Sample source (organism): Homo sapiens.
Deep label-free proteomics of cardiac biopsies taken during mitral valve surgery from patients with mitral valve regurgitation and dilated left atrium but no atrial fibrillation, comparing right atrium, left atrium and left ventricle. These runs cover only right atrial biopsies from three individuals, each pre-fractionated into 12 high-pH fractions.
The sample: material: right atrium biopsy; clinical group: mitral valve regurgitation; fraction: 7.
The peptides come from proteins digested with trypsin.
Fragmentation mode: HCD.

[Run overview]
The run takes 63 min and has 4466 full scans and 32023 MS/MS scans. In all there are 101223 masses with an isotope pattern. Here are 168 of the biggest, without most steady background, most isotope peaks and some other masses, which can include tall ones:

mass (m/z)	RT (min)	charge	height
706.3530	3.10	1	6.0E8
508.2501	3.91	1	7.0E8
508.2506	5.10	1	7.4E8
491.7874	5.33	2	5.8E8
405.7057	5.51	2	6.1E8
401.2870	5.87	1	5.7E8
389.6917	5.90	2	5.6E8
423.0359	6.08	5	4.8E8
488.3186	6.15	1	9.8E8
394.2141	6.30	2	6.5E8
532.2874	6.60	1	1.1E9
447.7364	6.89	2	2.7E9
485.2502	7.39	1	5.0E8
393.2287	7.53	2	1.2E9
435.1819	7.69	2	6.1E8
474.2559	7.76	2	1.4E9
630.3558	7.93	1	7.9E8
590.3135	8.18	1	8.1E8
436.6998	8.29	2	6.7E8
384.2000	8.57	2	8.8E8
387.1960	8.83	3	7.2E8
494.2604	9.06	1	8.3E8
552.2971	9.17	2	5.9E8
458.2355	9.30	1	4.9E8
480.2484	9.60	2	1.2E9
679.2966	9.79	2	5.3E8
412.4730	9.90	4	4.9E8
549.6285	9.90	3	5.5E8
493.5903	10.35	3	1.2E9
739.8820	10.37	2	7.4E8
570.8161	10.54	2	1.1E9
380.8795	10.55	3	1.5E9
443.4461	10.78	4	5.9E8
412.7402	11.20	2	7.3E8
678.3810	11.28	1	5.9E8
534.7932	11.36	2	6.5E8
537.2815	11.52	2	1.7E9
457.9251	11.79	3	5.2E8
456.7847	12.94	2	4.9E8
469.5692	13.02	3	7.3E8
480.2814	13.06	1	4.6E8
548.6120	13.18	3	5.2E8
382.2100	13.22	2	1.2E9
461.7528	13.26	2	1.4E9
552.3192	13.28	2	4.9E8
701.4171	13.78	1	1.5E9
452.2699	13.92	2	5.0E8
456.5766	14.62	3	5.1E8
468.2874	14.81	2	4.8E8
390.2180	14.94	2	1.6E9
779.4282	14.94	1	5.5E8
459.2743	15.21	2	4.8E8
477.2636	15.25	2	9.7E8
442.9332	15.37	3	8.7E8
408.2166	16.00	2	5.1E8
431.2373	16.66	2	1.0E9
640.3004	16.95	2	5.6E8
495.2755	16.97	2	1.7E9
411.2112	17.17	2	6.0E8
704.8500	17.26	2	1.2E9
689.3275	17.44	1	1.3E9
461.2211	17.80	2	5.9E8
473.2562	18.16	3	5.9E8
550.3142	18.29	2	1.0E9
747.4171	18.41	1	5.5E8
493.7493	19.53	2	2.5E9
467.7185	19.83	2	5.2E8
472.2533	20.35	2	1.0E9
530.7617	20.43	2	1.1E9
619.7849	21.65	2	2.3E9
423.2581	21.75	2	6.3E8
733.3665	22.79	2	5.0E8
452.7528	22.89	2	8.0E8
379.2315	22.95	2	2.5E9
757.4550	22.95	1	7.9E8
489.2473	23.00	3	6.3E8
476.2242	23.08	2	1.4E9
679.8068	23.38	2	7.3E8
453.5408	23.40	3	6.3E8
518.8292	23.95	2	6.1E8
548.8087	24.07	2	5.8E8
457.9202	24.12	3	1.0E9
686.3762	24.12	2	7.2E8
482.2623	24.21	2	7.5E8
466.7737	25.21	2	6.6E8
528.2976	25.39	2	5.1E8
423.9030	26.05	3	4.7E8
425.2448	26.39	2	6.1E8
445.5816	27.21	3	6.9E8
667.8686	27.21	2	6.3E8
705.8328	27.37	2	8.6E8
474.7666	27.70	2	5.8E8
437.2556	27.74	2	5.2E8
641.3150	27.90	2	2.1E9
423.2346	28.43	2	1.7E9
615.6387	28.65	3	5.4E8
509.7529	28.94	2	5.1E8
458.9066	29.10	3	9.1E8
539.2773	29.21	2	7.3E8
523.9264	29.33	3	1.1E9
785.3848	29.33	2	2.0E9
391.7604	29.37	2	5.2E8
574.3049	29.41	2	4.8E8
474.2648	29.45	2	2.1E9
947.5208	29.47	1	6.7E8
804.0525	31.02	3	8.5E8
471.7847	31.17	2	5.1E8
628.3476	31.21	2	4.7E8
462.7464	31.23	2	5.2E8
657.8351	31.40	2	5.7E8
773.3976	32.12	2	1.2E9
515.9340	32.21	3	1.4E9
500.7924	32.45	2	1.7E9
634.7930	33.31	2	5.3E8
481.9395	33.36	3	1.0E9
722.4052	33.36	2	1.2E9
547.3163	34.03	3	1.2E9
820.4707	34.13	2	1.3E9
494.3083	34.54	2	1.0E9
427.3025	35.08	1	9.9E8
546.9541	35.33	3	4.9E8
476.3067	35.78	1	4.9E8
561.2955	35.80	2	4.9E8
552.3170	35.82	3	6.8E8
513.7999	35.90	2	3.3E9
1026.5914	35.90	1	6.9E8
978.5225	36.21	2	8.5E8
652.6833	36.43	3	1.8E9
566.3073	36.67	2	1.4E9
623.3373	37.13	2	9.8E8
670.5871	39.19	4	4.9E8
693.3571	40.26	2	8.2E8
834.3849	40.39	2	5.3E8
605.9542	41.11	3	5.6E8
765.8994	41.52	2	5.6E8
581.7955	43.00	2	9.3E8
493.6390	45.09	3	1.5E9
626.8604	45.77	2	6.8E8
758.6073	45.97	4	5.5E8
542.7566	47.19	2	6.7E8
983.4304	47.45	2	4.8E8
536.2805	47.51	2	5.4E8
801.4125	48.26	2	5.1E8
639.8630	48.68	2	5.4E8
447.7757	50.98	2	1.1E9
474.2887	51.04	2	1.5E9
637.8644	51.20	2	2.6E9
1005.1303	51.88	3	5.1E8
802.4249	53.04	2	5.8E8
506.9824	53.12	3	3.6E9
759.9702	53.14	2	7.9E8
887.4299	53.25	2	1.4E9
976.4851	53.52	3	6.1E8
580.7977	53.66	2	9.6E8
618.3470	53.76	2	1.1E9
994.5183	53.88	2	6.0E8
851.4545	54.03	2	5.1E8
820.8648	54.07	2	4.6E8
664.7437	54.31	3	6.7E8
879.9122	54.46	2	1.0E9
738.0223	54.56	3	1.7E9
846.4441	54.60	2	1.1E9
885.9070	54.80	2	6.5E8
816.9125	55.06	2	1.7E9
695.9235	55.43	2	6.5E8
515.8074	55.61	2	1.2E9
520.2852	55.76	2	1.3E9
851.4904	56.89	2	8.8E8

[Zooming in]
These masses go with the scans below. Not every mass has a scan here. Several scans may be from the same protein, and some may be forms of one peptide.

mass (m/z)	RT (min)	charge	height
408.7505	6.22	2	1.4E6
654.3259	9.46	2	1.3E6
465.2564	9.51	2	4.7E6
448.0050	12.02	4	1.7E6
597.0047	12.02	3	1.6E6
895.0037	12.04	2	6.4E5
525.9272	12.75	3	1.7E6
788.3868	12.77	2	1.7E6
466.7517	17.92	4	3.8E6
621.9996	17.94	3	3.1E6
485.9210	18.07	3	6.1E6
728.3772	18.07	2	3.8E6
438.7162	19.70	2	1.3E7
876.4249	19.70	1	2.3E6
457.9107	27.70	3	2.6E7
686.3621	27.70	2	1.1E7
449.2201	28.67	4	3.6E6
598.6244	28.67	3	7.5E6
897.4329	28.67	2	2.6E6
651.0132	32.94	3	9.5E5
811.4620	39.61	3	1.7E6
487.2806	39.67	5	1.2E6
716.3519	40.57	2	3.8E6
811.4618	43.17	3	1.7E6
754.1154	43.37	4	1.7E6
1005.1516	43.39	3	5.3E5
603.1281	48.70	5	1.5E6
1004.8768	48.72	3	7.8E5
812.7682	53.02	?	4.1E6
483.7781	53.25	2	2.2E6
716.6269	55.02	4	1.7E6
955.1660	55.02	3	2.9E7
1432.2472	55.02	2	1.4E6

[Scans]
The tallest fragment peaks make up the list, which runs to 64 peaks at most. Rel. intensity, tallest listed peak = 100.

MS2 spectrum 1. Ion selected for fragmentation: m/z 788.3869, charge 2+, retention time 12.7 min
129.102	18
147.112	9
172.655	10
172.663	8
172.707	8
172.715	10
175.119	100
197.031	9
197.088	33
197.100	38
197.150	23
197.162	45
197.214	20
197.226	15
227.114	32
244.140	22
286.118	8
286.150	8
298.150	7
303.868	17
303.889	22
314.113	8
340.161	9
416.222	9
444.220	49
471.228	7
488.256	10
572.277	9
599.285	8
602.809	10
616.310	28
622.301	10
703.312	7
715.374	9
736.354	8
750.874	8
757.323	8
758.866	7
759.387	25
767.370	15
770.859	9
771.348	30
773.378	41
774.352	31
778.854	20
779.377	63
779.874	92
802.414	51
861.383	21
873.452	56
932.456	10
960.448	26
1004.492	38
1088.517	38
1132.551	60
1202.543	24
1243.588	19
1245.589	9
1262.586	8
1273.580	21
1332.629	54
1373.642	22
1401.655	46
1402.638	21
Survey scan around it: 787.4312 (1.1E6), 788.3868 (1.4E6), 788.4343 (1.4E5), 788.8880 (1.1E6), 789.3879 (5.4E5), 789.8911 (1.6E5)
Sequence: SRAEQMASVQNAQR
Probability correct: 0.99
Peak labels: 175.119: y1; 779.874: parent-NH3^2; 779.377: parent-H2O^2; 1132.551: y10; 873.452: y8; 1332.629: y12; 802.414: y7; 444.220: b4; 1401.655: b13; 1004.492: y9; 1088.517: b10; 227.114: b2-NH3; 774.352: b7; 616.310: y5; 960.448: b9; 1202.543: b11; 244.140: b2; 861.383: b8; 1273.580: b12; 1243.588: y11-H2O; 622.301: y11-H2O^2; 488.256: y4; 932.456: a9; 715.374: y6; 1245.589: a12; 416.222: a4; 572.277: b5; 757.323: b7-NH3; 736.354: y13-NH3^2; 599.285: y5-NH3; 286.150: y2-NH3; 471.228: y4-NH3; 703.312: b6; 298.150: b3-NH3

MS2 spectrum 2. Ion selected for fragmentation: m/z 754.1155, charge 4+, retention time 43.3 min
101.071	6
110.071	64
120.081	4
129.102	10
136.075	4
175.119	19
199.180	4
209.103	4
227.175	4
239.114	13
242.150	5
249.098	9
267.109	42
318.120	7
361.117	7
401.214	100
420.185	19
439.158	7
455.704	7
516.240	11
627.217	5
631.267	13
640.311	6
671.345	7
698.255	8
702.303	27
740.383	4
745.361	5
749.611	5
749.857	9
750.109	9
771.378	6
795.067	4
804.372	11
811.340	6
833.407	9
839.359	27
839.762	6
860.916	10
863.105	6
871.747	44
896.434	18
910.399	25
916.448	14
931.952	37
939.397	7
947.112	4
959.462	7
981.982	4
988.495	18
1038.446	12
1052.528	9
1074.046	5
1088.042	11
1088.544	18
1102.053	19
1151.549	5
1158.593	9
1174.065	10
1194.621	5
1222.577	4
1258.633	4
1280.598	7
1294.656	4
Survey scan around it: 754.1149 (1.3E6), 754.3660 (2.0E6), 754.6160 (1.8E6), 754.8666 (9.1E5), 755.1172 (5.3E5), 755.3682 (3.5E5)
Sequence: HEC(+57.02)AEALGAIARPAC(+57.02)LAALQAHADDPER
Probability correct: 0.99
Peak labels: 401.214: y3; 110.071: immonium H; 871.747: b25^3; 267.109: b2; 931.952: b18^2; 839.359: y7; 702.303: y6; 910.399: y8; 420.185: y7^2; 1102.053: y21^2; 175.119: y1; 896.434: b17^2; 1088.544: b21^2 isotope; 988.495: b19^2; 916.448: y26^3; 239.114: a2; 631.267: y5; 1088.042: b21^2; 804.372: b15^2; 516.240: y4; 860.916: b16^2; 1052.528: b20^2; 833.407: b24^3; 249.098: b2-H2O; 750.109: parent-NH3^4 isotope; 749.857: parent-NH3^4; 1158.593: y22^2; 698.255: b6; 959.462: y27^3; 439.158: HADD internal; 455.704: y8^2; 361.117: EC(+57.02)A internal; 939.397: b9; 101.071: immonium Q; 811.340: b7; 863.105: y25^3; 640.311: b12^2; 771.378: b22^3; 627.217: b5; 749.611: parent-H2O^4; 242.150: LQ internal; 1151.549: y10; 795.067: b23^3; 947.112: b27^3; 1258.633: y24^2; 1222.577: y11; 209.103: AH internal

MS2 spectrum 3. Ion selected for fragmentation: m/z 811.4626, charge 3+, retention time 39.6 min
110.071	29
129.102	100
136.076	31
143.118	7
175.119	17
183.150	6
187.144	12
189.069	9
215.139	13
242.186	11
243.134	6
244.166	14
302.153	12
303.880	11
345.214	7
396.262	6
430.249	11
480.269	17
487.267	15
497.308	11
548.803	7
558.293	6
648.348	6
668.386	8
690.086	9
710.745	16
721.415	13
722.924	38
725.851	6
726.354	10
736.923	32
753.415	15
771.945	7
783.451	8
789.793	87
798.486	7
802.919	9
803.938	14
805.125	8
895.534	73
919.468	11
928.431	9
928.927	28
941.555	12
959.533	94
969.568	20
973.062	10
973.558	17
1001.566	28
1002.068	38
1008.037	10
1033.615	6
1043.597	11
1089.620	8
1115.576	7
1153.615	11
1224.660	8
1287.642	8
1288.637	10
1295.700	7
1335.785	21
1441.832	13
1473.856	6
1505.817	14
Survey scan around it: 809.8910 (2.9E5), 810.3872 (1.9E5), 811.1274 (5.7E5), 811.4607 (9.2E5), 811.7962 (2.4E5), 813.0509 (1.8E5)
Sequence: MGLKGPLKTPIAAGHPSM(+15.99)NLLLR picked at isotope +1
Probability correct: 0.95
Peak labels: 959.533: y8; 789.793: parent-CH4SO^3; 895.534: y8-CH4SO; 1002.068: y19^2 isotope; 736.923: b15^2; 110.071: immonium H; 1001.566: y19^2; 1335.785: b14; 969.568: y19-CH4SO^2; 175.119: y1; 480.269: y8^2; 973.558: y18^2 isotope; 710.745: y20^3; 753.415: y14^2; 487.267: b5; 1505.817: y14; 803.938: y15^2; 1441.832: y14-CH4SO; 721.415: y14-CH4SO^2; 302.153: b3; 430.249: b4; 1153.615: y10; 973.062: y18^2; 189.069: b2; 805.125: parent-H2O^3; 1089.620: y10-CH4SO; 668.386: b14^2; 1224.660: y11; 548.803: y9^2; 771.945: y15-CH4SO^2; 798.486: y7-CH4SO; 1295.700: y12; 396.262: LKGP internal; 648.348: y12^2

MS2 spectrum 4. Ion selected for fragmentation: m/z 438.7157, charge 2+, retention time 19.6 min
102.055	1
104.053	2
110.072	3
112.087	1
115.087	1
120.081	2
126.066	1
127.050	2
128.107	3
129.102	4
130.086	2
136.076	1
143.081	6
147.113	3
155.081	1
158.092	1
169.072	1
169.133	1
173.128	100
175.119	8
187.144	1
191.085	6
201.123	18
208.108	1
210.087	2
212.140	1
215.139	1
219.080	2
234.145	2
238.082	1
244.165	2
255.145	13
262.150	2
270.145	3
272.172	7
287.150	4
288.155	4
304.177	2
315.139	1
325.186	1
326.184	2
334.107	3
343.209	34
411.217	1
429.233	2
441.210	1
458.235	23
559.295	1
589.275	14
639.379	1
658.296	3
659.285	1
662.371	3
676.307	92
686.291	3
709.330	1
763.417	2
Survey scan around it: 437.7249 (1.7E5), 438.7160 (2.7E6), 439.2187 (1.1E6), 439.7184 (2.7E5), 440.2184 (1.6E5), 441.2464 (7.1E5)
Sequence: SLSMDAPR
Probability correct: 0.99
Peak labels: 173.128: a2; 676.307: y6; 343.209: y3; 458.235: y4; 201.123: b2; 589.275: y5; 255.145: y2-NH3; 175.119: y1; 272.172: y2; 191.085: SM-CO internal; 288.155: b3; 334.107: SMD internal; 270.145: b3-H2O; 658.296: y6-H2O; 326.184: y3-NH3; 219.080: SM internal; 104.053: immonium M; 441.210: y4-NH3; 158.092: y1-NH3; 112.087: immonium R-NH3; 659.285: y6-NH3

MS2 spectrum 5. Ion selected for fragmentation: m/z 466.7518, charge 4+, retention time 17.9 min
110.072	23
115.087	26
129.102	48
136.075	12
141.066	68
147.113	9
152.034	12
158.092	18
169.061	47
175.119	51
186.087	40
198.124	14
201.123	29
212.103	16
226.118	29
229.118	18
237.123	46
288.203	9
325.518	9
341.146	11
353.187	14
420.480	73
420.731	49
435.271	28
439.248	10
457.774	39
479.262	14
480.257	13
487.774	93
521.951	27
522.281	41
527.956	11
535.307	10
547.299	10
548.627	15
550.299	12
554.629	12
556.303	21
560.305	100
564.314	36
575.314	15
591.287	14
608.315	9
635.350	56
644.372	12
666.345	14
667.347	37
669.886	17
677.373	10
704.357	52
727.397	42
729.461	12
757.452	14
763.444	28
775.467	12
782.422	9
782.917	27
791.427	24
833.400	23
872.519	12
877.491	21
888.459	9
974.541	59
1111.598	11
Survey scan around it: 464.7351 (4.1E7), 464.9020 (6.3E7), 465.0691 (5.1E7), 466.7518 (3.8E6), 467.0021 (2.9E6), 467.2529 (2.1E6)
Sequence: ANPQDKVHPNKAEFIR
Probability correct: 0.99
Peak labels: 560.305: y14^3; 487.774: y8^2; 420.480: y14^4; 974.541: y8; 635.350: y5; 175.119: y1; 420.731: y14^4 isotope; 169.061: b2-NH3; 727.397: y12^2; 186.087: b2; 564.314: y4; 226.118: PQ internal; 435.271: y3; 763.444: y6; 782.917: y13-NH3^2; 791.427: y13^2; 110.072: immonium H; 556.303: y9^2; 877.491: y7; 158.092: a2; 669.886: y11^2; 212.103: NP internal; 198.124: PQ-CO internal; 479.262: y8-NH3^2; 480.257: DKVH internal; 527.956: y13^3; 341.146: PQD internal; 1111.598: y9; 547.299: y9-H2O^2; 439.248: y7^2; 782.422: y13-H2O^2; 325.518: y8^3; 888.459: y15-NH3^2; 288.203: y2

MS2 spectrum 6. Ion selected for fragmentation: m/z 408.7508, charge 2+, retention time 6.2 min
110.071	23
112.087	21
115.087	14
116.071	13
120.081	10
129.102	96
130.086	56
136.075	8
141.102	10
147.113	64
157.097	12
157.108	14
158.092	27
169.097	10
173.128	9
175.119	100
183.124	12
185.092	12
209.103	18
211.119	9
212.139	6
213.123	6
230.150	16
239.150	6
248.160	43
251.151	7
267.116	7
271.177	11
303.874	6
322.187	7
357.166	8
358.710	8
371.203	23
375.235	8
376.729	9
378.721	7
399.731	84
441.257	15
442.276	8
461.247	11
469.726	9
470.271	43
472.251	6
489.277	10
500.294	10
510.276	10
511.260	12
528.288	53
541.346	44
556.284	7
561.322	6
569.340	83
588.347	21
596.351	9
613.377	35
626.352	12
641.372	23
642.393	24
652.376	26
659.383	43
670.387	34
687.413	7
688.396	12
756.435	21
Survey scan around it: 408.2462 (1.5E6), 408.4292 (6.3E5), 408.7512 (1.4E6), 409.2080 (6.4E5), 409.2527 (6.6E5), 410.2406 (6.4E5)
Sequence: VRDVVTK
Probability correct: 0.99
Peak labels: 129.102: y1-H2O; 569.340: b5; 147.113: y1; 130.086: y1-NH3; 541.346: a5; 470.271: b4; 248.160: y2; 670.387: b6; 652.376: b6-H2O; 642.393: a6; 371.203: b3; 112.087: immonium R-NH3; 230.150: y2-H2O; 442.276: a4; 239.150: b2-NH3; 561.322: y5

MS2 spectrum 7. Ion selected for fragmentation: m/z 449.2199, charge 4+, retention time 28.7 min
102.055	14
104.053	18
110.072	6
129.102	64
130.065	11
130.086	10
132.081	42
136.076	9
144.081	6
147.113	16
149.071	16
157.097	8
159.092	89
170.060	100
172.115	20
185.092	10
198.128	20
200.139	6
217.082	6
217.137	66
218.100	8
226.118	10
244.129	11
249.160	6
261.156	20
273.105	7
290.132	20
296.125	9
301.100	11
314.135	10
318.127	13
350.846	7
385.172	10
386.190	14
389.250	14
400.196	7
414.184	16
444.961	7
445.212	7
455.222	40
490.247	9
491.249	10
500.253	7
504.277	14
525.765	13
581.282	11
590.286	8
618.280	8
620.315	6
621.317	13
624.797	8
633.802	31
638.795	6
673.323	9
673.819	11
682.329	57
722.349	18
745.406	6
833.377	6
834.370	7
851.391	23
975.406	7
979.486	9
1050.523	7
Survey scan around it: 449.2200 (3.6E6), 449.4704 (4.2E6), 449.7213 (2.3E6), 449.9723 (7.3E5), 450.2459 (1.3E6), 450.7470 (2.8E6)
Sequence: WMIPSEAKESMDKNK
Probability correct: 0.99
Peak labels: 159.092: immonium W; 129.102: y1-H2O; 682.329: y12^2; 455.222: y12^3; 633.802: y11^2; 851.391: y7; 261.156: y2; 290.132: a2; 722.349: y6; 104.053: immonium M; 147.113: y1; 389.250: y3; 102.055: immonium E; 504.277: y4; 318.127: b2; 525.765: y9^2; 673.819: y12-NH3^2; 244.129: y2-NH3; 581.282: y10-H2O^2; 130.086: y1-NH3; 385.172: PSEA internal; 314.135: PSE internal; 185.092: PS internal; 490.247: y8^2; 979.486: y8; 296.125: PSE-H2O internal; 673.323: y12-H2O^2; 590.286: y10^2; 157.097: PS-CO internal; 624.797: y11-H2O^2; 350.846: y9^3; 1050.523: y9; 444.961: parent-NH3^4; 834.370: y7-NH3; 445.212: parent-NH3^4 isotope; 217.082: SE internal; 833.377: y7-H2O; 200.139: AK internal

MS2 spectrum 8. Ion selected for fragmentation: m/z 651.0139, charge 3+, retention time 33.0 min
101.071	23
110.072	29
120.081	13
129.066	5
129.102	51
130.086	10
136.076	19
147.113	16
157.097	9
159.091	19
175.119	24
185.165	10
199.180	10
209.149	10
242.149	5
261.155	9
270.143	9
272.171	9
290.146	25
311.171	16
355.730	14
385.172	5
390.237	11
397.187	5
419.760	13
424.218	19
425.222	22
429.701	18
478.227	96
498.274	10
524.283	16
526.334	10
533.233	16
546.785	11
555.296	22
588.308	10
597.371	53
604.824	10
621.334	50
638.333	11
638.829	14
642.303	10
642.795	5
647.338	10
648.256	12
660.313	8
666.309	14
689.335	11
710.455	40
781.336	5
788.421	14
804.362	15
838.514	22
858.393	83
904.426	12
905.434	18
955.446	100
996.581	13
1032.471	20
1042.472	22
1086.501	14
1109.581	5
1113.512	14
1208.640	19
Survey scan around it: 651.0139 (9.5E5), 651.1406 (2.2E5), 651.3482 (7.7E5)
Sequence: KVQVAALQASPPLDQDDR
Probability correct: 0.99
Peak labels: 955.446: y8; 478.227: y8^2; 858.393: y7; 597.371: b6; 710.455: b7; 290.146: y2; 175.119: y1; 101.071: immonium Q; 838.514: b8; 1042.472: y9; 429.701: y7^2; 533.233: y4; 1113.512: y10; 355.730: b7^2; 666.309: PPLDQD internal; 996.581: b10; 419.760: b8^2; 648.256: y5; 526.334: b5; 242.149: LQ internal

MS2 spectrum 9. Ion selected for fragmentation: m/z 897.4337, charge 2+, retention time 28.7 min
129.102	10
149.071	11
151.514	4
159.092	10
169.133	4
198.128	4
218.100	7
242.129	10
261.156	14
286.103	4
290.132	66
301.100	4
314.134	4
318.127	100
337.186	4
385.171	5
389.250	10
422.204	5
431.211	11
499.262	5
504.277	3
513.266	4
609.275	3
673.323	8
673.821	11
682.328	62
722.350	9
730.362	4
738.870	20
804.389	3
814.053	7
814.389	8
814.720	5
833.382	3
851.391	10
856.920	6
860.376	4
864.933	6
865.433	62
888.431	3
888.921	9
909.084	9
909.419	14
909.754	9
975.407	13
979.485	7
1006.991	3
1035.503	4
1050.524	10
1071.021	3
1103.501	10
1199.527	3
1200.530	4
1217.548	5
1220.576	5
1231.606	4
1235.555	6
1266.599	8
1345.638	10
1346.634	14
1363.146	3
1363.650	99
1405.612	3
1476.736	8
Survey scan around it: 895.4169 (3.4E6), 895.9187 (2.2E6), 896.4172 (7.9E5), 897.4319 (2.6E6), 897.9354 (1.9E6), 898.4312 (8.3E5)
Same neutral mass as scan 7, in a different charge state and at about the same time. The peaks in common include that scan's y2, y3, y4, y6, y7, y8, y9 and y12^2.
Sequence: WMIPSEAKESMDKNK
Probability correct: 0.99
Peak labels: 318.127: b2; 1363.650: y12; 290.132: a2; 682.328: y12^2; 738.870: y13^2; 261.156: y2; 1346.634: y12-NH3; 431.211: b3; 673.821: y12-NH3^2; 159.092: immonium W; 1050.524: y9; 389.250: y3; 129.102: y1-H2O; 1345.638: y12-H2O; 851.391: y7; 888.921: parent-NH3^2; 722.350: y6; 1476.736: y13; 1266.599: y11; 673.323: y12-H2O^2; 979.485: y8; 385.171: PSEA internal; 513.266: PSEAK internal; 730.362: y13-NH3^2; 314.134: PSE internal; 888.431: parent-H2O^2; 504.277: y4; 804.389: y14^2; 833.382: y7-H2O; 1405.612: b12

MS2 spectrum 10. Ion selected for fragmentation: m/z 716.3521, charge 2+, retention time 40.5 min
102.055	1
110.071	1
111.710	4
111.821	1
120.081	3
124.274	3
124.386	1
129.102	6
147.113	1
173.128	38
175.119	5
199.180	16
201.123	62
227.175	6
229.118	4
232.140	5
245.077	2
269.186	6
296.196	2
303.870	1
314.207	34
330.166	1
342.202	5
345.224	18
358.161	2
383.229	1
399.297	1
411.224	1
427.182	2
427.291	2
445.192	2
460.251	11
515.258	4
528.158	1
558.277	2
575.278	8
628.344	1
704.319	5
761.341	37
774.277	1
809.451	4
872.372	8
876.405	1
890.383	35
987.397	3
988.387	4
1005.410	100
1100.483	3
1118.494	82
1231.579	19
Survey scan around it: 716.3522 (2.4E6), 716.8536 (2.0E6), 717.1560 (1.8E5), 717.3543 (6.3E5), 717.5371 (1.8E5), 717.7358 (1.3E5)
Sequence: SLIIDEGEDDLGR
Probability correct: 0.99
Peak labels: 1005.410: y9; 1118.494: y10; 201.123: b2; 173.128: a2; 761.341: y7; 890.383: y8; 314.207: b3; 1231.579: y11; 345.224: y3; 199.180: LI-CO internal; 460.251: y4; 575.278: y5; 872.372: y8-H2O; 227.175: LI internal; 704.319: y6; 342.202: IID internal; 175.119: y1; 232.140: y2; 988.387: y9-NH3; 229.118: ID internal; 1100.483: y10-H2O; 987.397: y9-H2O; 245.077: DE internal; 427.291: b4; 296.196: b3-H2O; 358.161: IDE internal; 399.297: a4; 102.055: immonium E

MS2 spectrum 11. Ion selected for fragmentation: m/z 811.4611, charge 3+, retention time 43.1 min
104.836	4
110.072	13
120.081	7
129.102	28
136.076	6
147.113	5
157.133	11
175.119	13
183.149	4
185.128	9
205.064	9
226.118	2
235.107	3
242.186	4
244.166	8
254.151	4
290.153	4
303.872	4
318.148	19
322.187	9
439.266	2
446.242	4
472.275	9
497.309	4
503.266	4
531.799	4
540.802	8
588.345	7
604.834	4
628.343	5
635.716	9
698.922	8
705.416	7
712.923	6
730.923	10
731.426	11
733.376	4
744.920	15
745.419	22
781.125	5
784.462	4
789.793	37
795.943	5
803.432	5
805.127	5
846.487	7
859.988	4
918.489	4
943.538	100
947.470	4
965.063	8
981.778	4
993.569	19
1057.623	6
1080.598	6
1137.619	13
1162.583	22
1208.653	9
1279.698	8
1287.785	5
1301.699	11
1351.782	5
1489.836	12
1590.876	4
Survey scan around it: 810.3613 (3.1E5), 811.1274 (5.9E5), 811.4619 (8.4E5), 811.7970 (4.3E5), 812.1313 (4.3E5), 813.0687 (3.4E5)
Sequence: M(+15.99)GLKGPLKTPIAAGHPSMNLLLR picked at isotope +1
Probability correct: 0.99
Peak labels: 943.538: y8; 789.793: parent-CH4SO^3; 745.419: y14^2; 993.569: y19^2; 318.148: b3; 744.920: b15^2; 175.119: y1; 110.072: immonium H; 1137.619: y10; 1489.836: y14; 157.133: IA-CO internal; 185.128: IA internal; 205.064: b2; 472.275: y8^2; 1208.653: y11; 1279.698: y12; 965.063: y18^2; 540.802: y9^2; 846.487: y7; 705.416: y20^3; 1057.623: y20^2; 1080.598: y9; 1287.785: b14-CH4SO; 805.127: parent-H2O^3; 1351.782: b14; 795.943: y15^2; 503.266: b5; 531.799: y9-H2O^2; 604.834: y11^2; 290.153: a3; 254.151: b3-CH4SO; 446.242: b4; 242.186: LK internal; 859.988: y16^2; 1590.876: y15; 439.266: b5-CH4SO

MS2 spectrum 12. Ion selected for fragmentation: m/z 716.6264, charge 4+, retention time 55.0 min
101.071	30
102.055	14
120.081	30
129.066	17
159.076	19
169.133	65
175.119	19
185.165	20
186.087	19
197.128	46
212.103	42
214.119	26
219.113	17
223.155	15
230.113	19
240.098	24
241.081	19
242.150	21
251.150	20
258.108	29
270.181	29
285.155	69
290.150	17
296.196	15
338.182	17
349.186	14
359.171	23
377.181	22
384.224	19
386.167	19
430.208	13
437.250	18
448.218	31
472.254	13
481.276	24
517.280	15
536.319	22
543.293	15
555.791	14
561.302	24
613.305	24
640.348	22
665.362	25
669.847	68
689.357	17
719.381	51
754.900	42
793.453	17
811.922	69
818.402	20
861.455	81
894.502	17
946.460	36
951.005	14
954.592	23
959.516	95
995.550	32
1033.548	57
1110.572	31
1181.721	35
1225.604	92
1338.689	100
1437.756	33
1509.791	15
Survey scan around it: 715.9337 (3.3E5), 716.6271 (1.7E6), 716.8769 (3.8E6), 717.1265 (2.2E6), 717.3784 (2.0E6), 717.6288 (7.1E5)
Sequence: ASAFALQEQPVVNAVIDDTTKEVVYR
Probability correct: 0.99
Peak labels: 1338.689: y11; 959.516: y17^2; 1225.604: y10; 861.455: y15^2; 811.922: y14^2; 285.155: VNA internal; 669.847: y11^2; 169.133: PV-CO internal; 719.381: y12^2; 197.128: PV internal; 212.103: b3-H2O; 754.900: y13^2; 946.460: b9; 1437.756: y12; 995.550: y8; 1110.572: y9; 448.218: b5; 101.071: immonium Q; 120.081: immonium F; 258.108: QE internal; 214.119: VN internal; 665.362: y5; 561.302: b6; 481.276: PVVNA internal; 613.305: y10^2; 240.098: QE-H2O internal; 359.171: b4-H2O; 377.181: b4; 536.319: y4; 242.150: LQ internal; 818.402: b8; 186.087: NA internal; 175.119: y1; 230.113: b3; 386.167: QEQ internal; 159.076: b2; 384.224: VVNA internal; 437.250: y3; 219.113: AF internal; 290.150: AFA internal; 689.357: b7; 894.502: y7; 338.182: y2; 793.453: y6; 543.293: b6-H2O; 296.196: PVV internal; 349.186: a4; 951.005: y17-NH3^2; 102.055: immonium E; 555.791: y9^2; 430.208: b5-H2O

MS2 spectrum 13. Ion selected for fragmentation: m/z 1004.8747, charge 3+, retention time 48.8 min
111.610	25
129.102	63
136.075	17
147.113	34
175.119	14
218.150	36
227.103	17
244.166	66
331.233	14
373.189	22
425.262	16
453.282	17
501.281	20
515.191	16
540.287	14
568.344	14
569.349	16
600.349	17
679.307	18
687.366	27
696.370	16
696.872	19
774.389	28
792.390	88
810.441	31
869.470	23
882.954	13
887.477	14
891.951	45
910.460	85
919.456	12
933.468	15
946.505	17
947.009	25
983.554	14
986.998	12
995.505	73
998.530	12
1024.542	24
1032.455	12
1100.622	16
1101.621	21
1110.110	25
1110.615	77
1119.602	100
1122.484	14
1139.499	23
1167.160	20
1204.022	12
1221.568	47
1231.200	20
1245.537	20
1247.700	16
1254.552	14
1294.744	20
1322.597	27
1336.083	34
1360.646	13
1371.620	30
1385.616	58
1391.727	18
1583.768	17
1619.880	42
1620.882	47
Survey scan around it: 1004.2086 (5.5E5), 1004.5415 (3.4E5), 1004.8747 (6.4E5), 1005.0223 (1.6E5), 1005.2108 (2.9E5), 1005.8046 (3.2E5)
Sequence: ASSSSMKIPLNKFPGFAKPGTEQYLLAK picked at isotope +2
Probability correct: 0.85
Runners-up: ASSSSMKIPLN(+0.98)KFPGFAKPGTEQYLLAK picked at isotope +1 (0.05)
Peak labels for the first candidate: 1119.602: y10; 792.390: b8; 1110.615: y20^2 isotope; 129.102: y1-H2O; 1620.882: y15 isotope; 1619.880: y15; 218.150: y2; 147.113: y1; 810.441: y15^2; 687.366: b13-H2O^2; 1110.110: y20^2; 947.009: b18^2 isotope; 373.189: PGFA internal; 501.281: PGFAK internal; 696.872: b13^2 isotope; 1391.727: b13; 679.307: b7; 136.075: immonium Y; 453.282: PLNK internal; 946.505: b18^2; 600.349: PLNKF internal; 1247.700: y11; 696.370: b13^2; 331.233: y3; 998.530: parent-NH3^3

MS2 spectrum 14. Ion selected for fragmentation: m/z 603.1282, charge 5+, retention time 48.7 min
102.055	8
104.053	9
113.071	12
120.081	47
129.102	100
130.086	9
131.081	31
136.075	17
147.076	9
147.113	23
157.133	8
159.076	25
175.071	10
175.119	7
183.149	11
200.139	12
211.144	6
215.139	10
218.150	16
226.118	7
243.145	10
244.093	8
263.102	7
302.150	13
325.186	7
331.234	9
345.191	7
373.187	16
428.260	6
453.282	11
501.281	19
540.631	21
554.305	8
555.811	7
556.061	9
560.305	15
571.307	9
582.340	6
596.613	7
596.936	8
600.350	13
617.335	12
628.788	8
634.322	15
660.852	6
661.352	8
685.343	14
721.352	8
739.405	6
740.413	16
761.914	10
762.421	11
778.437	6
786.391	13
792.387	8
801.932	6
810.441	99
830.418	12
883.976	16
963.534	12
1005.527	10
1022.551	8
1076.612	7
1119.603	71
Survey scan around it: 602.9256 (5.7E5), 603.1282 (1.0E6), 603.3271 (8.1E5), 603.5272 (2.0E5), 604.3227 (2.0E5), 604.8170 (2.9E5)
Sequence: ASSSSMKIPLNKFPGFAKPGTEQYLLAK picked at isotope +1
Probability correct: 0.90
Peak labels: 129.102: y1-H2O; 810.441: y15^2; 1119.603: y10; 120.081: immonium F; 131.081: a2; 159.076: b2; 147.113: y1; 540.631: y15^3; 501.281: PGFAK internal; 136.075: immonium Y; 373.187: PGFA internal; 740.413: y20^3; 218.150: y2; 883.976: y16^2; 560.305: y10^2; 302.150: FPG internal; 600.350: PLNKF internal; 200.139: y2-H2O; 453.282: PLNK internal; 183.149: IP-CO internal; 762.421: y14^2 isotope; 761.914: y14^2; 243.145: NK internal; 1005.527: y9-NH3; 175.071: SS internal; 104.053: immonium M; 147.076: SS-CO internal; 331.234: y3; 130.086: y1-NH3; 792.387: b8; 102.055: immonium E; 1022.551: y9; 325.186: PLN internal; 211.144: IP internal; 801.932: y15-NH3^2

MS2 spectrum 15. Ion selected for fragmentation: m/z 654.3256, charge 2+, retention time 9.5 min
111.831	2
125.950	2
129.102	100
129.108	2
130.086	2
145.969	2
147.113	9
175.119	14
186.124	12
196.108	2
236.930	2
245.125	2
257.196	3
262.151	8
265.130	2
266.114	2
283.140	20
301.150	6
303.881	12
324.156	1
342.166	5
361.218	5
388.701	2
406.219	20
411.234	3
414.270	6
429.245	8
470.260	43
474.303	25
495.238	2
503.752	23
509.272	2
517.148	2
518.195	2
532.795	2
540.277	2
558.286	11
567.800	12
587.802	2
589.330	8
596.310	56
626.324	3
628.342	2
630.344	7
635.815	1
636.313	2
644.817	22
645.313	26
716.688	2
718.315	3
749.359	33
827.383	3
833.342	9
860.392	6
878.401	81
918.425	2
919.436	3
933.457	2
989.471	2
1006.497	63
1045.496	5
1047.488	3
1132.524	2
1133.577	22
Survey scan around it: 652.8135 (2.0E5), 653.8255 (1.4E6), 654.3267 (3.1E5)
Sequence: DGKKEC(+57.02)DIVSR picked at isotope +1
Probability correct: 0.99
Peak labels: 878.401: y7; 1006.497: y8; 596.310: y10^2; 749.359: y6; 645.313: parent-NH3^2; 474.303: y4; 503.752: y8^2; 644.817: parent-H2O^2; 283.140: b3-H2O; 175.119: y1; 186.124: GK internal; 567.800: y9^2; 558.286: b5; 833.342: b7; 262.151: y2; 429.245: b4; 589.330: y5; 301.150: b3; 860.392: y7-H2O; 361.218: y3; 1045.496: b9; 411.234: b4-H2O; 718.315: b6; 257.196: KK internal; 587.802: y10-NH3^2; 1132.524: b10; 495.238: y8-NH3^2; 245.125: y2-NH3; 989.471: y8-NH3; 518.195: EC(+57.02)DI internal; 540.277: b5-H2O

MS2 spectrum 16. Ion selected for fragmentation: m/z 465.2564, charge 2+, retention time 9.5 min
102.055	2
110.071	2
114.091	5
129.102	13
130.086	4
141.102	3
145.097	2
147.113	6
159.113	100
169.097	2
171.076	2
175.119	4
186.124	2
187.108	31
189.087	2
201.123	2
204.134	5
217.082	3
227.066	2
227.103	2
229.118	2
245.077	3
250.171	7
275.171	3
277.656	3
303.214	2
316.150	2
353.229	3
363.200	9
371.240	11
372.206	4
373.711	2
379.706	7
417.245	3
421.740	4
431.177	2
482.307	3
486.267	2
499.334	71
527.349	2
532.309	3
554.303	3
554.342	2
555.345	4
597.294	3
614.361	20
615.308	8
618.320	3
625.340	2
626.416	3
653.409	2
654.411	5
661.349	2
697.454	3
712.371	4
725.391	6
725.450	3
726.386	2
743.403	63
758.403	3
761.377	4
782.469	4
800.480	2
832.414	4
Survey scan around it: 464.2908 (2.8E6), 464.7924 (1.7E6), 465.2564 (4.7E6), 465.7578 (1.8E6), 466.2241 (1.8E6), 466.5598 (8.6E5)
Sequence: SVEDPVRK
Probability correct: 0.99
Peak labels: 159.113: a2; 499.334: y4; 743.403: y6; 187.108: b2; 614.361: y5; 129.102: y1-H2O; 363.200: y6-H2O^2; 250.171: y4^2; 147.113: y1; 725.391: y6-H2O; 372.206: y6^2; 130.086: y1-NH3; 421.740: y7^2; 217.082: ED-CO internal; 245.077: ED internal; 482.307: y4-NH3; 353.229: PVR internal; 227.066: ED-H2O internal; 102.055: immonium E; 316.150: b3; 169.097: b2-H2O; 431.177: b4; 303.214: y2; 201.123: VE-CO internal; 229.118: VE internal

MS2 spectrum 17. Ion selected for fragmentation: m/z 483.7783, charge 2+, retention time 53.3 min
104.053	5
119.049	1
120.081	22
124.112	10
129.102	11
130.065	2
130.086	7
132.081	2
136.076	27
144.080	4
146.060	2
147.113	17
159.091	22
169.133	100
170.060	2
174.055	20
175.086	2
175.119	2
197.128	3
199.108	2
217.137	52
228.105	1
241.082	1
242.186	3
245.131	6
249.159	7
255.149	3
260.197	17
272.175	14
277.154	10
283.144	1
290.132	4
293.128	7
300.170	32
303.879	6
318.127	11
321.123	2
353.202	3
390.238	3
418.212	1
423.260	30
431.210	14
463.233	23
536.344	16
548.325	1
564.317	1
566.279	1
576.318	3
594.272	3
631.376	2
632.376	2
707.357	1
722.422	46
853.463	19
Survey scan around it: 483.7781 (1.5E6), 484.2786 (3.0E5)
Sequence: LMWLYLK
Probability correct: 0.99
Peak labels: 217.137: a2; 722.422: y5; 300.170: WL internal; 423.260: y3; 136.076: immonium Y; 463.233: WLY internal; 159.091: immonium W; 853.463: y6; 147.113: y1; 260.197: y2; 536.344: y4; 272.175: WL-CO internal; 431.210: b3; 129.102: y1-H2O; 318.127: MW internal; 277.154: LY internal; 130.086: y1-NH3; 249.159: LY-CO internal; 245.131: b2; 104.053: immonium M; 290.132: MW-CO internal; 576.318: WLYL internal; 242.186: y2-H2O; 594.272: MWLY internal; 353.202: y5-NH3^2; 390.238: LYL internal; 707.357: b5

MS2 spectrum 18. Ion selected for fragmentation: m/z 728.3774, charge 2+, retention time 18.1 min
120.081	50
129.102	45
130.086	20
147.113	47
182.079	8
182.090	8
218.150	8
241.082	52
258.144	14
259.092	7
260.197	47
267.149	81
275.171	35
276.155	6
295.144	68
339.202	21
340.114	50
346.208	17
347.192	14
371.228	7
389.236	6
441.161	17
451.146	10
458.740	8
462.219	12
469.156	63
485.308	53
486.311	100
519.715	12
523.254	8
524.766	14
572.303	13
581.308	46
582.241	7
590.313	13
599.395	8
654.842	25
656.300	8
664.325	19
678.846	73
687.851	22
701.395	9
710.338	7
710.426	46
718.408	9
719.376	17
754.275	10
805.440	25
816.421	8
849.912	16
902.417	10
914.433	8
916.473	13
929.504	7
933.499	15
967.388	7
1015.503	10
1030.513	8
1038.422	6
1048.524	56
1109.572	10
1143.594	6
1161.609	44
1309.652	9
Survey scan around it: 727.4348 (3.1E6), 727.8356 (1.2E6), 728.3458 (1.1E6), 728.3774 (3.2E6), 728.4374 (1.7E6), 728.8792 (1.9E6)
Sequence: FFIDQSKKDAEK
Probability correct: 0.99
Peak labels: 267.149: a2; 295.144: b2; 1048.524: y9; 120.081: immonium F; 147.113: y1; 581.308: y10^2; 129.102: y1-H2O; 1161.609: y10; 654.842: y11^2; 805.440: y7; 130.086: y1-NH3; 719.376: parent-H2O^2; 933.499: y8; 347.192: y3; 258.144: y2-H2O; 524.766: y9^2; 916.473: y8-NH3; 572.303: y5-H2O; 590.313: y5; 462.219: y4; 718.408: y6; 1309.652: b11; 1030.513: y9-H2O; 458.740: y8-NH3^2; 523.254: b4; 276.155: y2; 1143.594: y10-H2O

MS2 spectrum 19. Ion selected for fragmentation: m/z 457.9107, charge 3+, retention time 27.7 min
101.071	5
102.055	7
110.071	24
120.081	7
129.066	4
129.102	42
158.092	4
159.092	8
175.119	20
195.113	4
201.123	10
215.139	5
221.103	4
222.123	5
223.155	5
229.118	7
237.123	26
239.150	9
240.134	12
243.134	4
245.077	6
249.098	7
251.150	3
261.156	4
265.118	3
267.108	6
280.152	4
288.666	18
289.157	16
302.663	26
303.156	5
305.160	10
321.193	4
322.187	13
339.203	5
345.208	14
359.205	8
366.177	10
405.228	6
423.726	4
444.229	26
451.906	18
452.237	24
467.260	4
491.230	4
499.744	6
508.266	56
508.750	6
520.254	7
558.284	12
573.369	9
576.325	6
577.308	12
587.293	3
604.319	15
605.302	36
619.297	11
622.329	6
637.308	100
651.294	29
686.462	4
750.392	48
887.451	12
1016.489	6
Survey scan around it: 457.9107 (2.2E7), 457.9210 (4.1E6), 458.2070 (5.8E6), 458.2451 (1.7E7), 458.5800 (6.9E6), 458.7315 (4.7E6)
Sequence: QKVEHIEWFR
Probability correct: 0.99
Peak labels: 637.308: y4; 508.266: y3; 750.392: y5; 605.302: b5-NH3; 444.229: y6^2; 302.663: b5-H2O^2; 452.237: parent-NH3^3; 110.071: immonium H; 175.119: y1; 451.906: parent-H2O^3; 604.319: b5-H2O; 322.187: y2; 887.451: y6; 240.134: b2-NH3; 558.284: y8^2; 619.297: y4-H2O; 366.177: VEH internal; 201.123: VE-CO internal; 305.160: y2-NH3; 239.150: b2-H2O; 359.205: b6-H2O^2; 159.092: immonium W; 249.098: EH-H2O internal; 120.081: b2-H2O^2; 102.055: immonium E; 229.118: VE internal; 499.744: y7-H2O^2; 622.329: b5; 267.108: EH internal; 508.750: y7^2; 1016.489: y7; 303.156: b5-NH3^2; 215.139: IE-CO internal; 223.155: HI-CO internal; 101.071: a1; 339.203: b3-NH3; 158.092: y1-NH3; 423.726: b7-H2O^2; 243.134: IE internal; 467.260: b4-H2O; 251.150: HI internal

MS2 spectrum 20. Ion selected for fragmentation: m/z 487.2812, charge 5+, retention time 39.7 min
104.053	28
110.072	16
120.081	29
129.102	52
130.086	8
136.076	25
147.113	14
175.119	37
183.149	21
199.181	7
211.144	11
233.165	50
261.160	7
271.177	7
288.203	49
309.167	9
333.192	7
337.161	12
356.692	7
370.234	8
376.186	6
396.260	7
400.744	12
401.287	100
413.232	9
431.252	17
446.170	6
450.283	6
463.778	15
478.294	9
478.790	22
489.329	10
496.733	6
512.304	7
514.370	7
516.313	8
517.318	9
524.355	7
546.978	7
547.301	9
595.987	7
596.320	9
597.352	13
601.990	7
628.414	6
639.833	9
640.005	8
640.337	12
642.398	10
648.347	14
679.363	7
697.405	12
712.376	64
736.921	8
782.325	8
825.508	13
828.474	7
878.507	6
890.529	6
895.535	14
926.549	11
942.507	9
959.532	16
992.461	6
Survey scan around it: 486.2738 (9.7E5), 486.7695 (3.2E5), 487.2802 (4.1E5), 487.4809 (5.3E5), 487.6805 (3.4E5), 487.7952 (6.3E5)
Sequence: MGLKGPLKTPIAAGHPSM(+15.99)NLLLR picked at isotope +1
Probability correct: 0.85
Runners-up: MGLKGPLKTPIAAGHP(+15.99)SMNLLLR picked at isotope +1 (0.10)
Peak labels for the first candidate: 401.287: y3; 288.203: y2; 175.119: y1; 104.053: immonium M; 959.532: y8; 110.072: immonium H; 463.778: b9^2; 648.347: y12^2; 895.535: y8-CH4SO; 825.508: b8; 640.337: b19^3 isotope; 697.405: b7; 337.161: AAGH internal; 926.549: b9; 547.301: PIAAGH internal; 639.833: y12-NH3^2; 942.507: y8-NH3; 736.921: b15^2; 640.005: b19^3; 271.177: y2-NH3; 396.260: LKGP internal; 512.304: b10^2; 514.370: y4; 601.990: b18^3; 446.170: PSM(+15.99)N internal; 628.414: y5

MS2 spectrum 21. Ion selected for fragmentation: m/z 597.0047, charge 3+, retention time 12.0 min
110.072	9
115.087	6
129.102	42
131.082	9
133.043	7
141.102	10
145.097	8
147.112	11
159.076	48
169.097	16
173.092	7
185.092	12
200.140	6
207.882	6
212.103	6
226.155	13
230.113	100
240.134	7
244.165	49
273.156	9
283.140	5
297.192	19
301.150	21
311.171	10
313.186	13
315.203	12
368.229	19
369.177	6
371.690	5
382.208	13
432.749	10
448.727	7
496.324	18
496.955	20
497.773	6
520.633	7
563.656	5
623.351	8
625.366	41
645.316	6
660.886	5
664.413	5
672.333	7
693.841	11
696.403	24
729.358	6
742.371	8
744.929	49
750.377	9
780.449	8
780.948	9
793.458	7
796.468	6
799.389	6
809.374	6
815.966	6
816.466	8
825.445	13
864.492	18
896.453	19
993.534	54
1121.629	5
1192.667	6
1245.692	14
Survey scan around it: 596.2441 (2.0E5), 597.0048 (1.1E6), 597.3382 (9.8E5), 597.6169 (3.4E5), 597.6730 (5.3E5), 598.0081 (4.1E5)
Sequence: TGAAPAKAKPAEAPAAAAPK
Probability correct: 0.99
Peak labels: 230.113: b3; 993.534: y11; 244.165: y2; 744.929: y16^2; 159.076: b2; 129.102: y1-H2O; 625.366: y7; 696.403: y8; 301.150: b4; 368.229: y4-H2O; 297.192: y3-H2O; 496.324: PAKAK internal; 169.097: AP internal; 382.208: PAAAA internal; 313.186: y7^2; 226.155: y2-H2O; 825.445: y9; 315.203: y3; 147.112: y1; 311.171: AAPA internal; 141.102: AP-CO internal; 780.948: y17^2 isotope; 131.082: a2; 273.156: a4; 780.449: y17^2; 816.466: y18^2 isotope; 240.134: AAP internal; 520.633: y17^3; 212.103: b3-H2O; 796.468: b9; 200.140: AK internal; 815.966: y18^2; 1192.667: y13; 369.177: PAEA internal; 1121.629: y12; 283.140: b4-H2O; 660.886: y14^2

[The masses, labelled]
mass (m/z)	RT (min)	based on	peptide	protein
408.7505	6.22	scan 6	VRDVVTK	TRAP1
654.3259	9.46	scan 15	DGKKEC(+57.02)DIVSR picked at isotope +1	CLASP1
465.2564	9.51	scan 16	SVEDPVRK	EIF3J
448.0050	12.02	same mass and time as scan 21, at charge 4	TGAAPAKAKPAEAPAAAAPK	DLST
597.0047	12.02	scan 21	TGAAPAKAKPAEAPAAAAPK	DLST
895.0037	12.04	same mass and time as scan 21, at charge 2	TGAAPAKAKPAEAPAAAAPK	DLST
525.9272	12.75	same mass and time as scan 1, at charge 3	SRAEQMASVQNAQR	TJP2
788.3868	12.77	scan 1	SRAEQMASVQNAQR	TJP2
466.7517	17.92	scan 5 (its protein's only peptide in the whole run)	ANPQDKVHPNKAEFIR	GIT2 (rests on one peptide)
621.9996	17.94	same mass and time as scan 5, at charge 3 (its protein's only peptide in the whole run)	ANPQDKVHPNKAEFIR	GIT2 (rests on one peptide)
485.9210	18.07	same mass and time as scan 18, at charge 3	FFIDQSKKDAEK	TRAP1
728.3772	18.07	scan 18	FFIDQSKKDAEK	TRAP1
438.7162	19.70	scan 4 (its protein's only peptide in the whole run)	SLSMDAPR	SGCG (rests on one peptide)
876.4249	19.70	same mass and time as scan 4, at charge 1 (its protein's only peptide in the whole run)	SLSMDAPR	SGCG (rests on one peptide)
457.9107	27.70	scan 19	QKVEHIEWFR	MRPS31
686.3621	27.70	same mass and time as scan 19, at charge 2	QKVEHIEWFR	MRPS31
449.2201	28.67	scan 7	WMIPSEAKESMDKNK	IDH3A
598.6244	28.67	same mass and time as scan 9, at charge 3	WMIPSEAKESMDKNK	IDH3A
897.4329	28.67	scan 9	WMIPSEAKESMDKNK	IDH3A
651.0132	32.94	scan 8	KVQVAALQASPPLDQDDR	TJP2
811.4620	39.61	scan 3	MGLKGPLKTPIAAGHPSM(+15.99)NLLLR picked at isotope +1	IDH3A
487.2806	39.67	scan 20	MGLKGPLKTPIAAGHPSM(+15.99)NLLLR picked at isotope +1 (site uncertain)	IDH3A
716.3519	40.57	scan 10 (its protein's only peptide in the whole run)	SLIIDEGEDDLGR	CCS (rests on one peptide)
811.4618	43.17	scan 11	M(+15.99)GLKGPLKTPIAAGHPSMNLLLR picked at isotope +1	IDH3A
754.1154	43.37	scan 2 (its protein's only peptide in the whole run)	HEC(+57.02)AEALGAIARPAC(+57.02)LAALQAHADDPER	DOHH (rests on one peptide)
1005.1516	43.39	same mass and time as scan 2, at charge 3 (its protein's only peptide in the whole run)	HEC(+57.02)AEALGAIARPAC(+57.02)LAALQAHADDPER	DOHH (rests on one peptide)
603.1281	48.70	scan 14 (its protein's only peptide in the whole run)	ASSSSMKIPLNKFPGFAKPGTEQYLLAK picked at isotope +1	SNX9 (rests on one peptide)
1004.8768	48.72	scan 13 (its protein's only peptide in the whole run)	ASSSSMKIPLNKFPGFAKPGTEQYLLAK picked at isotope +2	SNX9 (rests on one peptide)
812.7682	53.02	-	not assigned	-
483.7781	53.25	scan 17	LMWLYLK	CCDC127
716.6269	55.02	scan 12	ASAFALQEQPVVNAVIDDTTKEVVYR	DLST
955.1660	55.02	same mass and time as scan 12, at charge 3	ASAFALQEQPVVNAVIDDTTKEVVYR	DLST
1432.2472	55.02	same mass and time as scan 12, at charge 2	ASAFALQEQPVVNAVIDDTTKEVVYR	DLST

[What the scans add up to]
- Scans 1 and 8: 2 peptides of Tight junction protein 2 (TJP2, Q9UDY2). These scans cover residues 121-138 and 663-676 of its 1190 residues.
- Scans 3, 7, 9, 11 and 20: 2 peptides of Isocitrate dehydrogenase [NAD] subunit alpha, mitochondrial (IDH3A, P50213). These scans cover residues 78-115 of its 366 residues.
- Scans 6 and 18: 2 peptides of Heat shock protein 75 kDa, mitochondrial (TRAP1, Q12931). These scans cover residues 270-276 and 425-436 of its 704 residues.
- Scans 12 and 21: 2 peptides of Dihydrolipoyllysine-residue succinyltransferase component of 2-oxoglutarate dehydrogenase complex, mitochondrial (DLST, P36957). These scans cover residues 146-165 and 287-312 of its 453 residues.